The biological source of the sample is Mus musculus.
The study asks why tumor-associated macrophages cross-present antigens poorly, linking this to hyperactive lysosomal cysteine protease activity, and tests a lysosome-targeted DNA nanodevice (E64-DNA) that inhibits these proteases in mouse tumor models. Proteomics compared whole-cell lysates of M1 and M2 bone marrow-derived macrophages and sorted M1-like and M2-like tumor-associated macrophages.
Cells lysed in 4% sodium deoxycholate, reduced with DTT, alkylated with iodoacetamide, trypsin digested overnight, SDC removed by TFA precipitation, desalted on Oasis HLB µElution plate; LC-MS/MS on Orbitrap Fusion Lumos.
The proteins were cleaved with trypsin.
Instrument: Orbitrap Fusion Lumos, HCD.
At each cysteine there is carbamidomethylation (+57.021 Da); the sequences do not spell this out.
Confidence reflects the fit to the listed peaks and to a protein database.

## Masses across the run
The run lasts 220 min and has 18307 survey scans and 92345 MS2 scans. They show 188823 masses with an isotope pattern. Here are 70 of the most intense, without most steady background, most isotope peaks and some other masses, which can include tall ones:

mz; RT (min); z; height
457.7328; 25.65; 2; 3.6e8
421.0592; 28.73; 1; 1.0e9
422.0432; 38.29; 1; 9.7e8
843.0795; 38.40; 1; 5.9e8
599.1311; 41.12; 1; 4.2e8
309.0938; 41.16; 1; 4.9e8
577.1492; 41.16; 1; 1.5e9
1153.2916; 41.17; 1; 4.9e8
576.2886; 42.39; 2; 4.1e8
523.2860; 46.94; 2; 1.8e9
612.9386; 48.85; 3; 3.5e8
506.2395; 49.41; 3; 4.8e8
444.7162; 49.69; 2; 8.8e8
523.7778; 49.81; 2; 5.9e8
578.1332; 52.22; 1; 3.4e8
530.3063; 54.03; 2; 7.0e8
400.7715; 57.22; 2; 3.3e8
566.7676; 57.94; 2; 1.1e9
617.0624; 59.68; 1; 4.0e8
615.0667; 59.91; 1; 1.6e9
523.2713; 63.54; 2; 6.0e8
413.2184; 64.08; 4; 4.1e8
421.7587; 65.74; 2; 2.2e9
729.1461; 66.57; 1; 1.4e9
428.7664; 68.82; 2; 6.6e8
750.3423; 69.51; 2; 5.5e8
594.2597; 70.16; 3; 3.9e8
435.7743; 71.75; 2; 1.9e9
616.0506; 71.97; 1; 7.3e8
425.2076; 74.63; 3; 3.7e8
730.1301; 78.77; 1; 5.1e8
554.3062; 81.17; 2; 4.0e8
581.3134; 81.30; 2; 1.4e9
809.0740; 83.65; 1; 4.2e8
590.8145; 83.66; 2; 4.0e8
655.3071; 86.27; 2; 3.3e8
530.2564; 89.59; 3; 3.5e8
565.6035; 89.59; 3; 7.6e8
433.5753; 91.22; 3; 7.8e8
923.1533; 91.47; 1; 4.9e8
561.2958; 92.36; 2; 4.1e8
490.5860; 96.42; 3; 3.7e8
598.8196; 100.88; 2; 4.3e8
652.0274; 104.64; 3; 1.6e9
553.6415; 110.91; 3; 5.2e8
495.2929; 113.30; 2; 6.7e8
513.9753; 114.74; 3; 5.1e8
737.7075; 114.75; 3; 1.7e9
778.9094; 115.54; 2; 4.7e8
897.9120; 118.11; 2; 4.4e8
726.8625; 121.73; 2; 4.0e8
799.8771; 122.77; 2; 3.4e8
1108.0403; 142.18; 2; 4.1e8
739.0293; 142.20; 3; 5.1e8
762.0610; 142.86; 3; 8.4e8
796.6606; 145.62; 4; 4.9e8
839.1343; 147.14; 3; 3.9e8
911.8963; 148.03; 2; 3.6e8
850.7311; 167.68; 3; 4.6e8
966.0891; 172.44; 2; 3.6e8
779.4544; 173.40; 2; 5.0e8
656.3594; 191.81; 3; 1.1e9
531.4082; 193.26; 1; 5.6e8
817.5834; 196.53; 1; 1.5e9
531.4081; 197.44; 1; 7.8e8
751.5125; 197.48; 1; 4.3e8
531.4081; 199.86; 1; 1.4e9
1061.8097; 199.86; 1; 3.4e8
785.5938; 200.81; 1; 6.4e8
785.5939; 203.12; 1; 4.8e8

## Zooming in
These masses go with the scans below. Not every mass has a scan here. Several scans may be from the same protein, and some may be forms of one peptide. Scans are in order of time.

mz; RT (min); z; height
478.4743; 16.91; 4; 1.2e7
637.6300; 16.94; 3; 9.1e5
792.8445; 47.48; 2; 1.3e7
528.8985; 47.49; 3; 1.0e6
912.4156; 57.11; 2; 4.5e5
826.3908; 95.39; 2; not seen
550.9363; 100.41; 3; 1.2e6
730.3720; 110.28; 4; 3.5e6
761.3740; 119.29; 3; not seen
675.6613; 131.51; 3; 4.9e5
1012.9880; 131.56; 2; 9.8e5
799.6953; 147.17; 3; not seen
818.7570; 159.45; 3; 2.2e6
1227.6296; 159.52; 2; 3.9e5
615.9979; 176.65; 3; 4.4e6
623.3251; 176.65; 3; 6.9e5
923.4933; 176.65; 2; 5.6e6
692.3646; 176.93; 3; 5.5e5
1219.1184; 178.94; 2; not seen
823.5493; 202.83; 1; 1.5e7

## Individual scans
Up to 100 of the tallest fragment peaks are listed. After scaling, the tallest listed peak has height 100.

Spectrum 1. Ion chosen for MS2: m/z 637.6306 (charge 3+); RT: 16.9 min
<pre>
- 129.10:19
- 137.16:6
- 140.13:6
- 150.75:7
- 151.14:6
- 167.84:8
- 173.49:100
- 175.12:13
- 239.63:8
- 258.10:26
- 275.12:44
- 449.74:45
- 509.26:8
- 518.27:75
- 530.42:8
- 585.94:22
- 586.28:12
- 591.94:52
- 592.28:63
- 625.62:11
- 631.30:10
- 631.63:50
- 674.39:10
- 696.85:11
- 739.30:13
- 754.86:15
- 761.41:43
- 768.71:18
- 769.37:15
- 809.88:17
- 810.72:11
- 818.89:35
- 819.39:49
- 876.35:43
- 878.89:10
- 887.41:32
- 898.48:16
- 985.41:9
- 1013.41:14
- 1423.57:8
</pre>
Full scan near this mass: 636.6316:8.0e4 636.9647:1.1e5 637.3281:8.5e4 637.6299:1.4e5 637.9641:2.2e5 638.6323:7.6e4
Ion assignments: y1 +R 175.12; y5 674.39; y6 +S 761.41; y7 +H 898.48; y7 2+ 449.74; y8 2+ +H 518.27; y11 2+ +EID 696.85; y13 2+ +ED 818.89; y14 2+ +H 887.41; y14 3+ 591.94; b2 +HH 275.12; b7 876.35; b8 +H 1013.41; y13-H2O 2+ 809.88; y14-NH3 2+ 878.89; a8 985.41; precursor-H2O 3+ 631.63; y14 3+ M+1 592.28; y13 2+ M+1 819.39
Possible sequences:
1) HHEDEIDHHSKEIER | near certain, 99%
From: ATPase inhibitor, mitochondrial (Atp5if1, O35143)

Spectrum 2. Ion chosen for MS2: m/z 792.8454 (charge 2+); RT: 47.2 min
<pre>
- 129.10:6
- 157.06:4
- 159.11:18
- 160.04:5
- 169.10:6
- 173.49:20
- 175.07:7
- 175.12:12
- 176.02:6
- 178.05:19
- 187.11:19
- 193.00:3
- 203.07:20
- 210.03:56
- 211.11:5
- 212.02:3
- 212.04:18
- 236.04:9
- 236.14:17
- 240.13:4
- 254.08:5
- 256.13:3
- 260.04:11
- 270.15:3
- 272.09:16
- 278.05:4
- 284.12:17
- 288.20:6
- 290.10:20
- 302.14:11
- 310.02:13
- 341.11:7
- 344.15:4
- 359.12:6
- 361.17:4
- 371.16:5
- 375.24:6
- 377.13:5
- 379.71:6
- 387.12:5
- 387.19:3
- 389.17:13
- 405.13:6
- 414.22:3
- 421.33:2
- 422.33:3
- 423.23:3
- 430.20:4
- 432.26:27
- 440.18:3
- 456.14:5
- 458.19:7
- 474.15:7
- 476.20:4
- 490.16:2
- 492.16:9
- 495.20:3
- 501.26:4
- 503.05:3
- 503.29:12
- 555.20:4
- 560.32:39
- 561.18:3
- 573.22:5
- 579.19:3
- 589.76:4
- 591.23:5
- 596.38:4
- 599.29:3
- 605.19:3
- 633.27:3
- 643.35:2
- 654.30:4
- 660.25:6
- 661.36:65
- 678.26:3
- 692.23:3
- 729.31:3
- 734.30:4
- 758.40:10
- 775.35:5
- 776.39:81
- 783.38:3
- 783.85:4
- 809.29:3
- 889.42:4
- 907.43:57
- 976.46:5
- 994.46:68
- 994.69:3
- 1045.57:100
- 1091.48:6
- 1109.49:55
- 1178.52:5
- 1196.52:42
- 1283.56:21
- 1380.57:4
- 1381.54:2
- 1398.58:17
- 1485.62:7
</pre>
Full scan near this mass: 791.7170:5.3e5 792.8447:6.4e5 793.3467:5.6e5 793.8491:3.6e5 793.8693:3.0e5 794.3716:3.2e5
Ion assignments: y1 +R 175.12; y2 +I 288.20; y3 +S 375.24; y4 +G 432.26; y5 +A 503.29; y6 +G 560.32; y7 +T 661.36; y8 +D 776.39; y9 +M 907.43; y10 +S 994.46; y11 +D 1109.49; y12 +S 1196.52; y13 +S 1283.56; y14 +D 1398.58; y15 +S 1485.62; b2 +VS 187.11; b3 +D 302.14; b4 +S 389.17; b5 +S 476.20; b6 +D 591.23; b7 +S 678.26; b8 +M 809.29; y7-H2O 643.35; y9-H2O 889.42; y10-H2O 976.46; y11-H2O 1091.48; y12-H2O 1178.52; y12-H2O 2+ 589.76; y13-H2O 2+ 633.27; y14-H2O 1380.57; y15-H2O 2+ 734.30; b2-H2O 169.10; b3-H2O 284.12; b4-H2O 371.16; b5-H2O 458.19; b6-H2O 573.22; b7-H2O 660.25; a2 159.11; a4 361.17; internal SS-H2O 157.06; internal SS 175.07; internal SD 203.07; internal SDS-H2O 272.09; internal SDS 290.10; internal SDSS 377.13; internal DSSD 405.13
Possible sequences:
1) VSDSSDSMDTGAGSIR | near certain, 99%
From: ATPase inhibitor, mitochondrial (Atp5if1, O35143)

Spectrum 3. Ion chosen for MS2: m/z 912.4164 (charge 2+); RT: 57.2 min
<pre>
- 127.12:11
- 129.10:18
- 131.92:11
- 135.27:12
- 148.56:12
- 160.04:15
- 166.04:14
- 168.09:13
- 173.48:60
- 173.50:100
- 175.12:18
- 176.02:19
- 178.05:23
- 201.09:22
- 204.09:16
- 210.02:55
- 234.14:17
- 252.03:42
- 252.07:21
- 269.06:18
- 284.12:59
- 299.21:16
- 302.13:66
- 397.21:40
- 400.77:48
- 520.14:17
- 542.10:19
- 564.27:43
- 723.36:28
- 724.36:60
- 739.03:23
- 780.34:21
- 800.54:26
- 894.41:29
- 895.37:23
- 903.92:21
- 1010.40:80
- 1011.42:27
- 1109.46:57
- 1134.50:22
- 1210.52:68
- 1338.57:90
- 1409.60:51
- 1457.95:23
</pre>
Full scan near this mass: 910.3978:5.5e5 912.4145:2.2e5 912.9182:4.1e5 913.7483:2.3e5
Ion assignments: y1 +R 175.12; y6 564.27; y8 +TD 780.34; y9 +D 895.37; y10 +D 1010.40; y11 +V 1109.46; y12 +T 1210.52; y14 +GA 1338.57; y15 +A 1409.60; b2 +AE 201.09; b3 +T 302.13; b3-H2O 284.12; b4-H2O 397.21; precursor-NH3 2+ 903.92
Possible sequences:
1) AETLAGATVDDTDGSSGTR | near certain, 99%
From: FH1/FH2 domain-containing protein 1 (Fhod1, Q6P9Q4)

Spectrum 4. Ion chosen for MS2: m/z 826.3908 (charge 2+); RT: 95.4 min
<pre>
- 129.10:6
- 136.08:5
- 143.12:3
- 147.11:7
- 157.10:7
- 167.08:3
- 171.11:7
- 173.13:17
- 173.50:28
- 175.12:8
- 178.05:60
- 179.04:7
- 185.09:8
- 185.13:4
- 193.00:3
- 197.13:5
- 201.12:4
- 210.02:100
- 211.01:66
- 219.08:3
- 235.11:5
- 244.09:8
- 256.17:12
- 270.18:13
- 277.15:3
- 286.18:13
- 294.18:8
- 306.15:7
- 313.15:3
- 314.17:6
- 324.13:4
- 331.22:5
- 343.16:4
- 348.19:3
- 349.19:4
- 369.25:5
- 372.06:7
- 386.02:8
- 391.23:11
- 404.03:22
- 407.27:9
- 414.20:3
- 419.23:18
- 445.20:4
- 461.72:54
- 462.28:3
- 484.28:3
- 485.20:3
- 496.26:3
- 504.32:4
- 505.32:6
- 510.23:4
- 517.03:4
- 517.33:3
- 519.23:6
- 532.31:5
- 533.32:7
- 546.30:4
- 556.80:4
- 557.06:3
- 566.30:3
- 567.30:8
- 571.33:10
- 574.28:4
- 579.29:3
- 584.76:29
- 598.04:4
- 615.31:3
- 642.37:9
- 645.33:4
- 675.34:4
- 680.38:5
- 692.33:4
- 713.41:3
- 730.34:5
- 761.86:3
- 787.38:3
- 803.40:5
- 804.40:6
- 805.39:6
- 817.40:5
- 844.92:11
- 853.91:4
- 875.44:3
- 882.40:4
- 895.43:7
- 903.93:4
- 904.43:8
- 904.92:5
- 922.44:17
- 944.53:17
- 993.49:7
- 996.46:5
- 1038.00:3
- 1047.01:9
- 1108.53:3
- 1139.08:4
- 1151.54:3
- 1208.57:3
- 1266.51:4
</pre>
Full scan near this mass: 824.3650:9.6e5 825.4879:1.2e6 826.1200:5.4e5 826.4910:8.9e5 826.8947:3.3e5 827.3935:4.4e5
Ion assignments: y1 +R 175.12; y2 +R 331.22; y7 922.44; y7 2+ 461.72; y8 2+ +N(+0.98) 519.23; y9 2+ +M 584.76; b2 +GL 171.11; b3 +V 270.18; b4 +V 369.25; b5 +D 484.28; b6 +M 615.31; b7 +N(+0.98) 730.34; y7-H2O 904.43; y8-H2O 2+ 510.23; y10-NH3 1266.51; a2 143.12; internal VVD 314.17
Possible sequences:
1) GLVVDMN(+0.98)GFEEERR | near certain, 99%
From: Alanine--tRNA ligase, cytoplasmic (Aars1, Q8BGQ7)

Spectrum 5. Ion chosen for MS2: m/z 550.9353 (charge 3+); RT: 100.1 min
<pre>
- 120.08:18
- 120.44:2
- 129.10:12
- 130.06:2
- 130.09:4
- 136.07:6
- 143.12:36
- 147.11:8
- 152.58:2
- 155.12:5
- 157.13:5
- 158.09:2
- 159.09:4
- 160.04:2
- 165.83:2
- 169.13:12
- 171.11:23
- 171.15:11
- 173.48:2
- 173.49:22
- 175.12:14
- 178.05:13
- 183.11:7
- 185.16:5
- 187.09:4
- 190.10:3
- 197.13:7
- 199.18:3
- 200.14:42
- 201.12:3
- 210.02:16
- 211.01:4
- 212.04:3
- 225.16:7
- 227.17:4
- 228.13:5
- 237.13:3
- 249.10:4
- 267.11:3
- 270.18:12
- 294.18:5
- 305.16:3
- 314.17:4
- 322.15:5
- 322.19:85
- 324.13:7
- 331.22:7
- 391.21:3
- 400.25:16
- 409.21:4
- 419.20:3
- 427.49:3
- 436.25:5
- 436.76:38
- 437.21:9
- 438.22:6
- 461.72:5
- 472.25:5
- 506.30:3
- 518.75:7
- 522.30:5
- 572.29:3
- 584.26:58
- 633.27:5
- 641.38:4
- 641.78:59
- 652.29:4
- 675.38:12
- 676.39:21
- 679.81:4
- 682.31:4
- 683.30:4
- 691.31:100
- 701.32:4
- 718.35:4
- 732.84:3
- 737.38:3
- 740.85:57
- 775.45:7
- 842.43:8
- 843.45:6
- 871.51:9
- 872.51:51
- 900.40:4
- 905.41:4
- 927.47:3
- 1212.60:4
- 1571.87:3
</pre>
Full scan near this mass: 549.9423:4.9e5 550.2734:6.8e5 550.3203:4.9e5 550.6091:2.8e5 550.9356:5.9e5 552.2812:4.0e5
Compared with scan 4, the neutral mass is about 0.98 Da lighter. Shared peaks include scan 4's b2, b3, y1, y2 and y7 2+. Shifted by that mass, divided by the ion's charge: that scan's y8 2+ to 518.75, y9 2+ to 584.26.
Ion assignments: y1 +R 175.12; y2 +R 331.22; y5 +EEE 718.35; y7 2+ +GF 461.72; y8 2+ +N 518.75; y9 2+ +M 584.26; y10 2+ +D 641.78; y11 2+ +V 691.31; y12 2+ +V 740.85; b2 +GL 171.11; b3 +V 270.18; y1-NH3 158.09; y5-NH3 701.32; y7-NH3 905.41; y10-NH3 2+ 633.27; y11-H2O 2+ 682.31; a2 143.12; internal VVD 314.17; immonium F 120.08
Possible sequences:
1) GLVVDMNGFEEERR | near certain, 99%
From: Alanine--tRNA ligase, cytoplasmic (Aars1, Q8BGQ7)

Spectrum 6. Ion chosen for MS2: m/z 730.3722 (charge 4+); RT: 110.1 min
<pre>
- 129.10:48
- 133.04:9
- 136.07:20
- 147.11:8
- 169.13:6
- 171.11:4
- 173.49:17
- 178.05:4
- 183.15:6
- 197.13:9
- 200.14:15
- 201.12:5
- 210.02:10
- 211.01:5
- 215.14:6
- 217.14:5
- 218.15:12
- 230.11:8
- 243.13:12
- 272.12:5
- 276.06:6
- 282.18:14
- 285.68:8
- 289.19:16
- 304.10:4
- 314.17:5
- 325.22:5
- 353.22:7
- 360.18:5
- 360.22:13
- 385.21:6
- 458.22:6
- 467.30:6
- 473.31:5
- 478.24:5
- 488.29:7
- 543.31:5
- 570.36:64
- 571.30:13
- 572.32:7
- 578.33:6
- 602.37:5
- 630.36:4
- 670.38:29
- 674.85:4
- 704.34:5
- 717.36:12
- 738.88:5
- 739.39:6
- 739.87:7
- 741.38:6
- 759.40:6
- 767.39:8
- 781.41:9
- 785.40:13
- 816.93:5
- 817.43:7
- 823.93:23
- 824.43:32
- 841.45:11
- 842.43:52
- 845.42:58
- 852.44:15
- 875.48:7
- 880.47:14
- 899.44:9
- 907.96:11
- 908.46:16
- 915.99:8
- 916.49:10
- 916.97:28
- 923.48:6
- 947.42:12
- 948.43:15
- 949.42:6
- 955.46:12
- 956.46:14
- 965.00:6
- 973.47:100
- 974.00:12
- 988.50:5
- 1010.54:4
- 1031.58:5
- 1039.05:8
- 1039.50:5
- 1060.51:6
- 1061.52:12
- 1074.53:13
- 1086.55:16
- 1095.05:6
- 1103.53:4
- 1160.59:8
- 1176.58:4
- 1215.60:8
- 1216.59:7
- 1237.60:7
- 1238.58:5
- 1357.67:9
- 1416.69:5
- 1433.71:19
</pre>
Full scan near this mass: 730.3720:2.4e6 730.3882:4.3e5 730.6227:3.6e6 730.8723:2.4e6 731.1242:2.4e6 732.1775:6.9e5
Ion assignments: y1 +K 147.11; y2 +A 218.15; y3 +A 289.19; y4 +A 360.22; y5 +L 473.31; y6 +P 570.36; y6 2+ 285.68; y8 +DC 845.42; y10 +TQ 1074.53; y11 +Y 1237.60; y13 +PV 1433.71; y13 2+ 717.36; y14 2+ +K 781.41; y15 2+ +A 816.93; y16 2+ +A 852.44; y17 2+ +E 916.97; y19 2+ +MI 1039.05; b2 +KA 200.14; b4 +EE 458.22; b5 +I 571.30; b6 +V 670.38; b7 +N(+0.98) 785.40; b8 +G 842.43; b9 +M 973.47; b10 +I 1086.55; b11 +E 1215.60; b13 +AA 1357.67; b16 2+ +KPV 841.45; b20 2+ 1095.05; y1-H2O 129.10; y2-NH3 201.12; y13-NH3 1416.69; y17-H2O 2+ 907.96; y17-NH3 2+ 908.46; b7-H2O 767.39; b8-H2O 824.43; b9-H2O 955.46; b9-NH3 956.46; b9-H2O 2+ 478.24; b18-NH3 2+ 965.00; a5 543.31; internal PV-CO 169.13; internal PV 197.13; internal EI-CO 215.14; internal TQ 230.11; internal EI 243.13; internal VN(+0.98)G 272.12; internal DC 276.06; internal PLA 282.18; internal N(+0.98)GM 304.10; internal IEA 314.17; internal KPV 325.22; internal PLAA 353.22; internal IVN(+0.98)G 385.21; internal KPVY 488.29; immonium C(cam) 133.04; immonium Y 136.07; y15 2+ M+1 817.43
Possible sequences:
1) KAEEIVN(+0.98)GMIEAAKPVYTQDCPLAAAK | near certain, 99%
From: Alanine--tRNA ligase, cytoplasmic (Aars1, Q8BGQ7)

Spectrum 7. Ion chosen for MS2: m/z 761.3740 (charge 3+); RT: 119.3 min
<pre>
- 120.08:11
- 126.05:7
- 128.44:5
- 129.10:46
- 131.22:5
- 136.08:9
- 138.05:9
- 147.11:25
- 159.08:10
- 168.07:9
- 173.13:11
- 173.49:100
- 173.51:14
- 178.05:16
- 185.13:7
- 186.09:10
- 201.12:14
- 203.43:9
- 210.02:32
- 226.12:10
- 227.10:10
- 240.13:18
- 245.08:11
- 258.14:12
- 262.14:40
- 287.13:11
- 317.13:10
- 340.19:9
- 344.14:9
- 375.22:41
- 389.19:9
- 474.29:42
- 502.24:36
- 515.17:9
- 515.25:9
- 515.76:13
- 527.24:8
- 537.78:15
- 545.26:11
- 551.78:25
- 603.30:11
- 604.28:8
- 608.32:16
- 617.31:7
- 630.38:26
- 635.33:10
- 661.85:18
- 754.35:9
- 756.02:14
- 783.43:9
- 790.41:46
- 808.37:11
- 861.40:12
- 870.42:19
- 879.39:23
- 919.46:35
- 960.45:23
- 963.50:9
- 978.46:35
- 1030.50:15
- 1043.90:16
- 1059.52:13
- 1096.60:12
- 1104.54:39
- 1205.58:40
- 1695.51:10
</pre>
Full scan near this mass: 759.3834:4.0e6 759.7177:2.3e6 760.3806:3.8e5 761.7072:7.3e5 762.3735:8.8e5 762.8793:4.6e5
Ion assignments: y1 +K 147.11; y2 +D 262.14; y3 +L 375.22; y4 +V 474.29; y6 +GV 630.38; y7 +C 790.41; y8 +E 919.46; y10 +GQ 1104.54; y11 +T 1205.58; y11 2+ 603.30; b2 +EK 258.14; b3 +M 389.19; b5 +FV 635.33; b7 +DE 879.39; b8 +V 978.46; y1-H2O 129.10; y9-NH3 1030.50; y9-H2O 2+ 515.25; y9-NH3 2+ 515.76; b2-H2O 240.13; b3-H2O 2+ 186.09; b5-H2O 617.31; b7-H2O 861.40; b8-H2O 960.45; b9-H2O 1059.52; internal TG 159.08; internal VT-CO 173.13; internal VT 201.12; internal DE 245.08; internal TGQ 287.13; internal CGV 317.13; internal VDE 344.14; immonium F 120.08
Possible sequences:
1) EKMFVDEVVTGQECGVVLDK | near certain, 99%
From: Alanine--tRNA ligase, cytoplasmic (Aars1, Q8BGQ7)

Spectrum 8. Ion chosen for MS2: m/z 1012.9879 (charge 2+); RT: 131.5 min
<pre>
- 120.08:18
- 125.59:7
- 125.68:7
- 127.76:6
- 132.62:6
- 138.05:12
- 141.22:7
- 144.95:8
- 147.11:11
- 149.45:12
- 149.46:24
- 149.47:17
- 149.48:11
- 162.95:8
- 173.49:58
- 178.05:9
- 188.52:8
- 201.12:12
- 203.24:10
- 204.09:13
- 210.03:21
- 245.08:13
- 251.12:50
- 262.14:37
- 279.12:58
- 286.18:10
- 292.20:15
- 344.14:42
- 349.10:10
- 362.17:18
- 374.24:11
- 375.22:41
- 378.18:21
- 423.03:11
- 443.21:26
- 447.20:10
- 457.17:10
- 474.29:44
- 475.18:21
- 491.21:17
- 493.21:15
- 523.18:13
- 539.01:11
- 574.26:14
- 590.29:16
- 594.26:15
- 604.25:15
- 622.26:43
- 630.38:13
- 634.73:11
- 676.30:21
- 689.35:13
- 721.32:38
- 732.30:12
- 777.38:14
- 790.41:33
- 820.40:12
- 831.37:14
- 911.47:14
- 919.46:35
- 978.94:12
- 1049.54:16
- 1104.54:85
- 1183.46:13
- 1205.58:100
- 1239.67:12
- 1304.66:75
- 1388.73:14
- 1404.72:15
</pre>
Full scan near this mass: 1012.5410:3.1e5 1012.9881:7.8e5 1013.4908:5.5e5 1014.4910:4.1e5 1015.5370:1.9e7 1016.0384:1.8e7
Against scan 7, this peptide measures about 257.14 Da lighter. The peaks in common include that scan's y2, y3, y4, y6, y7, y8, y10 and y11. Moved by the same mass: scan 7's b5 to 378.18 (b3 here), b7 to 622.26 (b5 here), b8 to 721.32 (b6 here).
Ion assignments: y1 +K 147.11; y2 +D 262.14; y3 +L 375.22; y4 +V 474.29; y6 +GV 630.38; y7 +C 790.41; y8 +E 919.46; y10 +GQ 1104.54; y11 +T 1205.58; y12 +V 1304.66; b2 +MF 279.12; b3 +V 378.18; b4 +D 493.21; b5 +E 622.26; b6 +V 721.32; b7 +V 820.40; b5-H2O 604.25; a2 251.12; a5 594.26; internal VT 201.12; internal DE 245.08; internal VDE 344.14; internal FVD 362.17; internal VDEV 443.21; internal FVDE 491.21; immonium F 120.08
Possible sequences:
1) MFVDEVVTGQECGVVLDK | near certain, 99%
From: Alanine--tRNA ligase, cytoplasmic (Aars1, Q8BGQ7)

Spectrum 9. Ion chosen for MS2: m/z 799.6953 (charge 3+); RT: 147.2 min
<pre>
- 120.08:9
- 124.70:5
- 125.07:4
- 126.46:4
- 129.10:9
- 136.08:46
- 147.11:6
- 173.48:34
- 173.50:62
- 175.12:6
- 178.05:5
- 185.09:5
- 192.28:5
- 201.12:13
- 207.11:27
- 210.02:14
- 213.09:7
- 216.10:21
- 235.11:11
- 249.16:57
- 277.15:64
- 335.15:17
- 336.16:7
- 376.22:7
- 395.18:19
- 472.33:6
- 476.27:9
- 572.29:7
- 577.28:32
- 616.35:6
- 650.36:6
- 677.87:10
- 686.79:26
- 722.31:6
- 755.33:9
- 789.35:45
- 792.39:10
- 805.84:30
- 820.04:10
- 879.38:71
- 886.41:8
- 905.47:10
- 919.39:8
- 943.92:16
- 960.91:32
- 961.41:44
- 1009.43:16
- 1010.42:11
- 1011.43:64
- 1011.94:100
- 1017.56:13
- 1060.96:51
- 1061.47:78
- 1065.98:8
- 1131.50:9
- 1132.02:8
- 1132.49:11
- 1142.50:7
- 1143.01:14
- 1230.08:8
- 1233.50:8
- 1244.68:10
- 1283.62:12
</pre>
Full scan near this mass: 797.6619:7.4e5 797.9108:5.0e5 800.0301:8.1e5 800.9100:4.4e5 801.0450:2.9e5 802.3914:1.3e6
Ion assignments: y1 +R 175.12; y2 +C 335.15; y4 +LE 577.28; y6 +PD 789.35; y6 2+ 395.18; y15 2+ 805.84; y16 2+ +F 879.38; y17 2+ +Y 960.91; y18 2+ +T 1011.43; y19 2+ +V 1060.96; y20 2+ +Y 1142.50; b2 +LY 277.15; b3 +V 376.22; a2 249.16; internal PD-CO 185.09; internal VT 201.12; internal PD 213.09; immonium F 120.08; immonium Y 136.08; y17 2+ M+1 961.41; y18 2+ M+1 1011.94; y19 2+ M+1 1061.47; y20 2+ M+1 1143.01
Possible sequences:
1) LYVTYFGGDEAAGLEPDLECR with a sodium ion in place of a proton (+21.982 Da); the site is not settled | very likely, 90%
From: Alanine--tRNA ligase, cytoplasmic (Aars1, Q8BGQ7)

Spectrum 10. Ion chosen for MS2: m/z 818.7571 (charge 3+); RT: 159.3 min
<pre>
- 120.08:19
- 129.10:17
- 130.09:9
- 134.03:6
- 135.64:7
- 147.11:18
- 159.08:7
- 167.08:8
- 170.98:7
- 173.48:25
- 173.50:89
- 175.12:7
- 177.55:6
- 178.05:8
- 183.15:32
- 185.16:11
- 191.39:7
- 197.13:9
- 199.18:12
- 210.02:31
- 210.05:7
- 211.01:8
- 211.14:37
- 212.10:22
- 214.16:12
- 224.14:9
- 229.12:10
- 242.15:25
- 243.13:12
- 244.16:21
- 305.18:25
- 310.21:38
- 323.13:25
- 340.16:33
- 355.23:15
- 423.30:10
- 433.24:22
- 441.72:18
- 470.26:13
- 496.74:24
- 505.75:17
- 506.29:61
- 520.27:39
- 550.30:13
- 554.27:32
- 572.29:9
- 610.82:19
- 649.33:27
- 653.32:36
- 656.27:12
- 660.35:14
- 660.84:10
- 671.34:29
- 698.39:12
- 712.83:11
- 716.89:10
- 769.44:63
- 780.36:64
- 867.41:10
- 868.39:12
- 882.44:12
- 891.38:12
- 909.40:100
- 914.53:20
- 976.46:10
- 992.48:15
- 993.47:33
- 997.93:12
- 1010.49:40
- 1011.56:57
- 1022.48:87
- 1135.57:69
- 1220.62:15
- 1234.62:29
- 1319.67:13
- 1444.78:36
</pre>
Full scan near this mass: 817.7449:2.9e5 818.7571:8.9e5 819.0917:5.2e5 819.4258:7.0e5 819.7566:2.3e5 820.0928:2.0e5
Ion assignments: y1 +K 147.11; y3 +SA 305.18; y5 +GA 433.24; y6 +S 520.27; y8 +ME 780.36; y9 +E 909.40; y10 +L 1022.48; y11 +I 1135.57; y12 +V 1234.62; y14 +PL 1444.78; b2 +QL 242.15; b3 +I 355.23; b4 +D 470.26; b6 +SN 671.34; b8 +PN 882.44; b9 +Q 1010.49; b11 +PL 1220.62; b12 +V 1319.67; y1-H2O 129.10; y1-NH3 130.09; y9-H2O 891.38; b2-H2O 224.14; b6-H2O 653.32; b9-H2O 992.48; b9-NH3 993.47; a2 214.16; internal AS 159.08; internal PL-CO 183.15; internal PL 211.14; internal NP 212.10; internal ID 229.12; internal LE 243.13; internal PLV 310.21; internal PNQ 340.16; internal PLVI 423.30; internal PNQPL 550.30
Possible sequences:
1) QLIDSNPNQPLVILEMESGASAK | near certain, 99%
From: Alanine--tRNA ligase, cytoplasmic (Aars1, Q8BGQ7)

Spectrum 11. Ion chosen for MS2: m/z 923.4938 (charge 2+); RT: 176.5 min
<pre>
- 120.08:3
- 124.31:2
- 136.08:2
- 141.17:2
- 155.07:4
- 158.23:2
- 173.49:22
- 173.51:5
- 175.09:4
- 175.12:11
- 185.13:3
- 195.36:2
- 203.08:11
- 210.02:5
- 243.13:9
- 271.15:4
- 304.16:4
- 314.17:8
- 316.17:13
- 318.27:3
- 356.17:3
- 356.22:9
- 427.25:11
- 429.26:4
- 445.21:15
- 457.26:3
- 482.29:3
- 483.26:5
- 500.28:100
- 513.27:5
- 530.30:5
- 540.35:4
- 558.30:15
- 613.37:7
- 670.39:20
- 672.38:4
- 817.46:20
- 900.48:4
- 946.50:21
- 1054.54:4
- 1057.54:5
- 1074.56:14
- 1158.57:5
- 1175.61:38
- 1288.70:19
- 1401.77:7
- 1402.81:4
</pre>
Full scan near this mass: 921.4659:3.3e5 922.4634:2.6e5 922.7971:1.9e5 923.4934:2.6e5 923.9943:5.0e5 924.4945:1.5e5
Ion assignments: y1 +R 175.12; y2 +E 304.16; y4 +PV 500.28; y5 +I 613.37; y6 +G 670.39; y7 +F 817.46; y8 +E 946.50; y9 +Q 1074.56; y10 +T 1175.61; y11 +L 1288.70; y12 +L 1401.77; b2 +MA 203.08; b3 +L 316.17; b4 +E 445.21; b5 +L 558.30; y4-NH3 483.26; y9-NH3 1057.54; a2 175.09; a5 530.30; internal AL 185.13; internal LE 243.13; internal ALE 314.17; internal LEL 356.22; internal ALEL 427.25; internal ELLT 457.26; immonium F 120.08
Possible sequences:
1) MALELLTQEFGIPVER | near certain, 99%
From: Alanine--tRNA ligase, cytoplasmic (Aars1, Q8BGQ7)

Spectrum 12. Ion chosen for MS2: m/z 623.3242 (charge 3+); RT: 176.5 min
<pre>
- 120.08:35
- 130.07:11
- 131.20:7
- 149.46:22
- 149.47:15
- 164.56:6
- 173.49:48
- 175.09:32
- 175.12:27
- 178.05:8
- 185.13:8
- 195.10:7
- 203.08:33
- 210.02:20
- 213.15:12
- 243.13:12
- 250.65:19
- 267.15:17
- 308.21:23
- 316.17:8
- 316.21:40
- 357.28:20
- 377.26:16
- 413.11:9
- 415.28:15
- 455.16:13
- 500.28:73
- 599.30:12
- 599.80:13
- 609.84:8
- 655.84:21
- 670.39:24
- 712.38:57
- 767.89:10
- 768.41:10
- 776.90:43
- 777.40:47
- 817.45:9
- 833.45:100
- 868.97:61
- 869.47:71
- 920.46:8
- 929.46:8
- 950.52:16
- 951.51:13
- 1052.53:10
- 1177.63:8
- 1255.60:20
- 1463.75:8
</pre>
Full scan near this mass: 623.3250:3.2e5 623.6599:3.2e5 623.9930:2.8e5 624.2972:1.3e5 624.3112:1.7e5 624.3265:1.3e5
Relative to scan 11, the neutral mass is about 21.98 Da heavier. The peaks in common include scan 11's b2, b3, y1, y4, y6 and y7.
Ion assignments: y1 +R 175.12; y4 +PVE 500.28; y4 2+ 250.65; y6 +GI 670.39; y7 +F 817.45; y10 2+ +TQE(+21.98) 599.30; y11 2+ +L 655.84; y12 2+ +L 712.38; y13 2+ +E 776.90; y14 2+ +L 833.45; y15 2+ +A 868.97; b2 +MA 203.08; b3 +L 316.17; b11 1255.60; y13-H2O 2+ 767.89; a2 175.09; internal AL 185.13; internal LE 243.13; immonium F 120.08; y10 2+ M+1 599.80; y13 2+ M+1 777.40; y15 2+ M+1 869.47
Possible sequences:
1) MALELLTQEFGIPVER and a sodium ion in place of a proton (+21.982 Da), position not fixed by the fragments | very likely, 90%
From: Alanine--tRNA ligase, cytoplasmic (Aars1, Q8BGQ7)

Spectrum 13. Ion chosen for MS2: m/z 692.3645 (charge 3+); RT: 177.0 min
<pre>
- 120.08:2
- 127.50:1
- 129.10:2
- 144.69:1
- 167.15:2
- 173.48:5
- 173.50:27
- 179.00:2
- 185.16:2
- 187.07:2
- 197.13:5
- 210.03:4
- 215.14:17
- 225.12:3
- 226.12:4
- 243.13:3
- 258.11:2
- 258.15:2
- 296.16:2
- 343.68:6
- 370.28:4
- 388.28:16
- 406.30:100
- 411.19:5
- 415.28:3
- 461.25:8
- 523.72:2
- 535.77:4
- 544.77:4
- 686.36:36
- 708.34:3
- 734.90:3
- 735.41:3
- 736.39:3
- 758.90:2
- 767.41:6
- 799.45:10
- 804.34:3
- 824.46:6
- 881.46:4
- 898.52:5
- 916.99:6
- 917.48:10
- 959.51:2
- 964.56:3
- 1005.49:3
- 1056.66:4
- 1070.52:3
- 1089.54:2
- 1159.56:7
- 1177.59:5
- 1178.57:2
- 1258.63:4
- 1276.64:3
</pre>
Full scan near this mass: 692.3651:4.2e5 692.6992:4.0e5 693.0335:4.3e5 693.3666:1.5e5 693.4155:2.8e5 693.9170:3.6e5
Ion assignments: y3 +WQK 461.25; y5 +PQ 686.36; y5 2+ 343.68; y6 +I 799.45; y7 +V 898.52; y14 2+ 767.41; y16 2+ +DL 881.46; y17 2+ +A 916.99; b2 +EI 243.13; b10 1005.49; b12 +TA 1177.59; b13 +V 1276.64; y1-H2O 129.10; y2-NH3 258.15; y14-NH3 2+ 758.90; b2-H2O 225.12; b3-H2O 296.16; b4-H2O 411.19; b12-H2O 1159.56; b13-H2O 1258.63; a2 215.14; y17 2+ M+1 917.48
Possible sequences:
1) EIADLGEALATAVIPQWQK + a sodium ion in place of a proton (+21.982 Da) (site open) | toss-up, 40%
From: Alanine--tRNA ligase, cytoplasmic (Aars1, Q8BGQ7), if the peptide is right

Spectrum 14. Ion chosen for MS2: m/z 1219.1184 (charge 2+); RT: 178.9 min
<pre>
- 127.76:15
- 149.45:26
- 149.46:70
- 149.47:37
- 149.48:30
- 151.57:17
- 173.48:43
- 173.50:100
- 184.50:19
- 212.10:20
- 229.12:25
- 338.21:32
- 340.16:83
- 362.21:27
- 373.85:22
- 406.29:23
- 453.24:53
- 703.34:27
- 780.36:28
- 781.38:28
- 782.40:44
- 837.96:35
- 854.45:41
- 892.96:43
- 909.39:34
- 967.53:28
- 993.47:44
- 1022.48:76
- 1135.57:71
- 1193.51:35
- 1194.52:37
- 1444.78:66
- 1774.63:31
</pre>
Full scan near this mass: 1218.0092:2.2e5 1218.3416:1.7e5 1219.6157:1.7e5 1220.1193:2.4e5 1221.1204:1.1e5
Relative to scan 10, this peptide measures about 17.03 Da lighter. Recurring here: scan 10's y8, y9, y10, y11 and y14. Shifted by that mass: scan 10's b3 to 338.21, b4 to 453.24, b9 to 993.47.
Ion assignments: y8 780.36; y9 +E 909.39; y10 +L 1022.48; y11 +I 1135.57; y14 +PLV 1444.78; b3 +(-17.03)-QLI 338.21; b4 +D 453.24; b9 993.47; internal PNQ 340.16
Possible sequences:
1) (-17.03)-QLIDSNPNQPLVILEMESGASAK | very likely, 90%
From: Alanine--tRNA ligase, cytoplasmic (Aars1, Q8BGQ7)

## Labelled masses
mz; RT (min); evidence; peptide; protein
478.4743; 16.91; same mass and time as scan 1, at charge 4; HHEDEIDHHSKEIER; Atp5if1
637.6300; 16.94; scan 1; HHEDEIDHHSKEIER; Atp5if1
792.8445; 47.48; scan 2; VSDSSDSMDTGAGSIR; Atp5if1
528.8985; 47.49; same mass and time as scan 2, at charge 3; VSDSSDSMDTGAGSIR; Atp5if1
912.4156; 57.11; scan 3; AETLAGATVDDTDGSSGTR; Fhod1
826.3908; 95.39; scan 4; GLVVDMN(+0.98)GFEEERR; Aars1
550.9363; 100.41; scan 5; GLVVDMNGFEEERR; Aars1
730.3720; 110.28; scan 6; KAEEIVN(+0.98)GMIEAAKPVYTQDCPLAAAK; Aars1
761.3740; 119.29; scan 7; EKMFVDEVVTGQECGVVLDK; Aars1
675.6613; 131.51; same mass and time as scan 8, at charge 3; MFVDEVVTGQECGVVLDK; Aars1
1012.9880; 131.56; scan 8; MFVDEVVTGQECGVVLDK; Aars1
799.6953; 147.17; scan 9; LYVTYFGGDEAAGLEPDLECR with a sodium ion in place of a proton (+21.982 Da) (unlocalised); Aars1
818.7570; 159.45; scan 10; QLIDSNPNQPLVILEMESGASAK; Aars1
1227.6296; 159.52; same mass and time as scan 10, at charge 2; QLIDSNPNQPLVILEMESGASAK; Aars1
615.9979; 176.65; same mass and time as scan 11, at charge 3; MALELLTQEFGIPVER; Aars1
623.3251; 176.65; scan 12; MALELLTQEFGIPVER plus a sodium ion in place of a proton (+21.982 Da), site not determined; Aars1
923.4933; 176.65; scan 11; MALELLTQEFGIPVER; Aars1
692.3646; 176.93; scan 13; EIADLGEALATAVIPQWQK with a sodium ion in place of a proton (+21.982 Da); the site is not settled (only a guess); Aars1, if the peptide is right
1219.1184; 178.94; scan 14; (-17.03)-QLIDSNPNQPLVILEMESGASAK; Aars1
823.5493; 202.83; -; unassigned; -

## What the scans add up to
- Scans 1 and 2: 2 peptides of ATPase inhibitor, mitochondrial (Atp5if1, O35143). These scans cover residues 26-41 and 73-87 of its 106 residues.
- Scans 4, 5, 6, 7, 8, 9, 10, 11, 12 and 14: 7 peptides of Alanine--tRNA ligase, cytoplasmic (Aars1, Q8BGQ7). These scans cover residues 117-153, 433-446, 512-531, 651-677 and 847-869 of its 968 residues. Scan 13 may belong here too.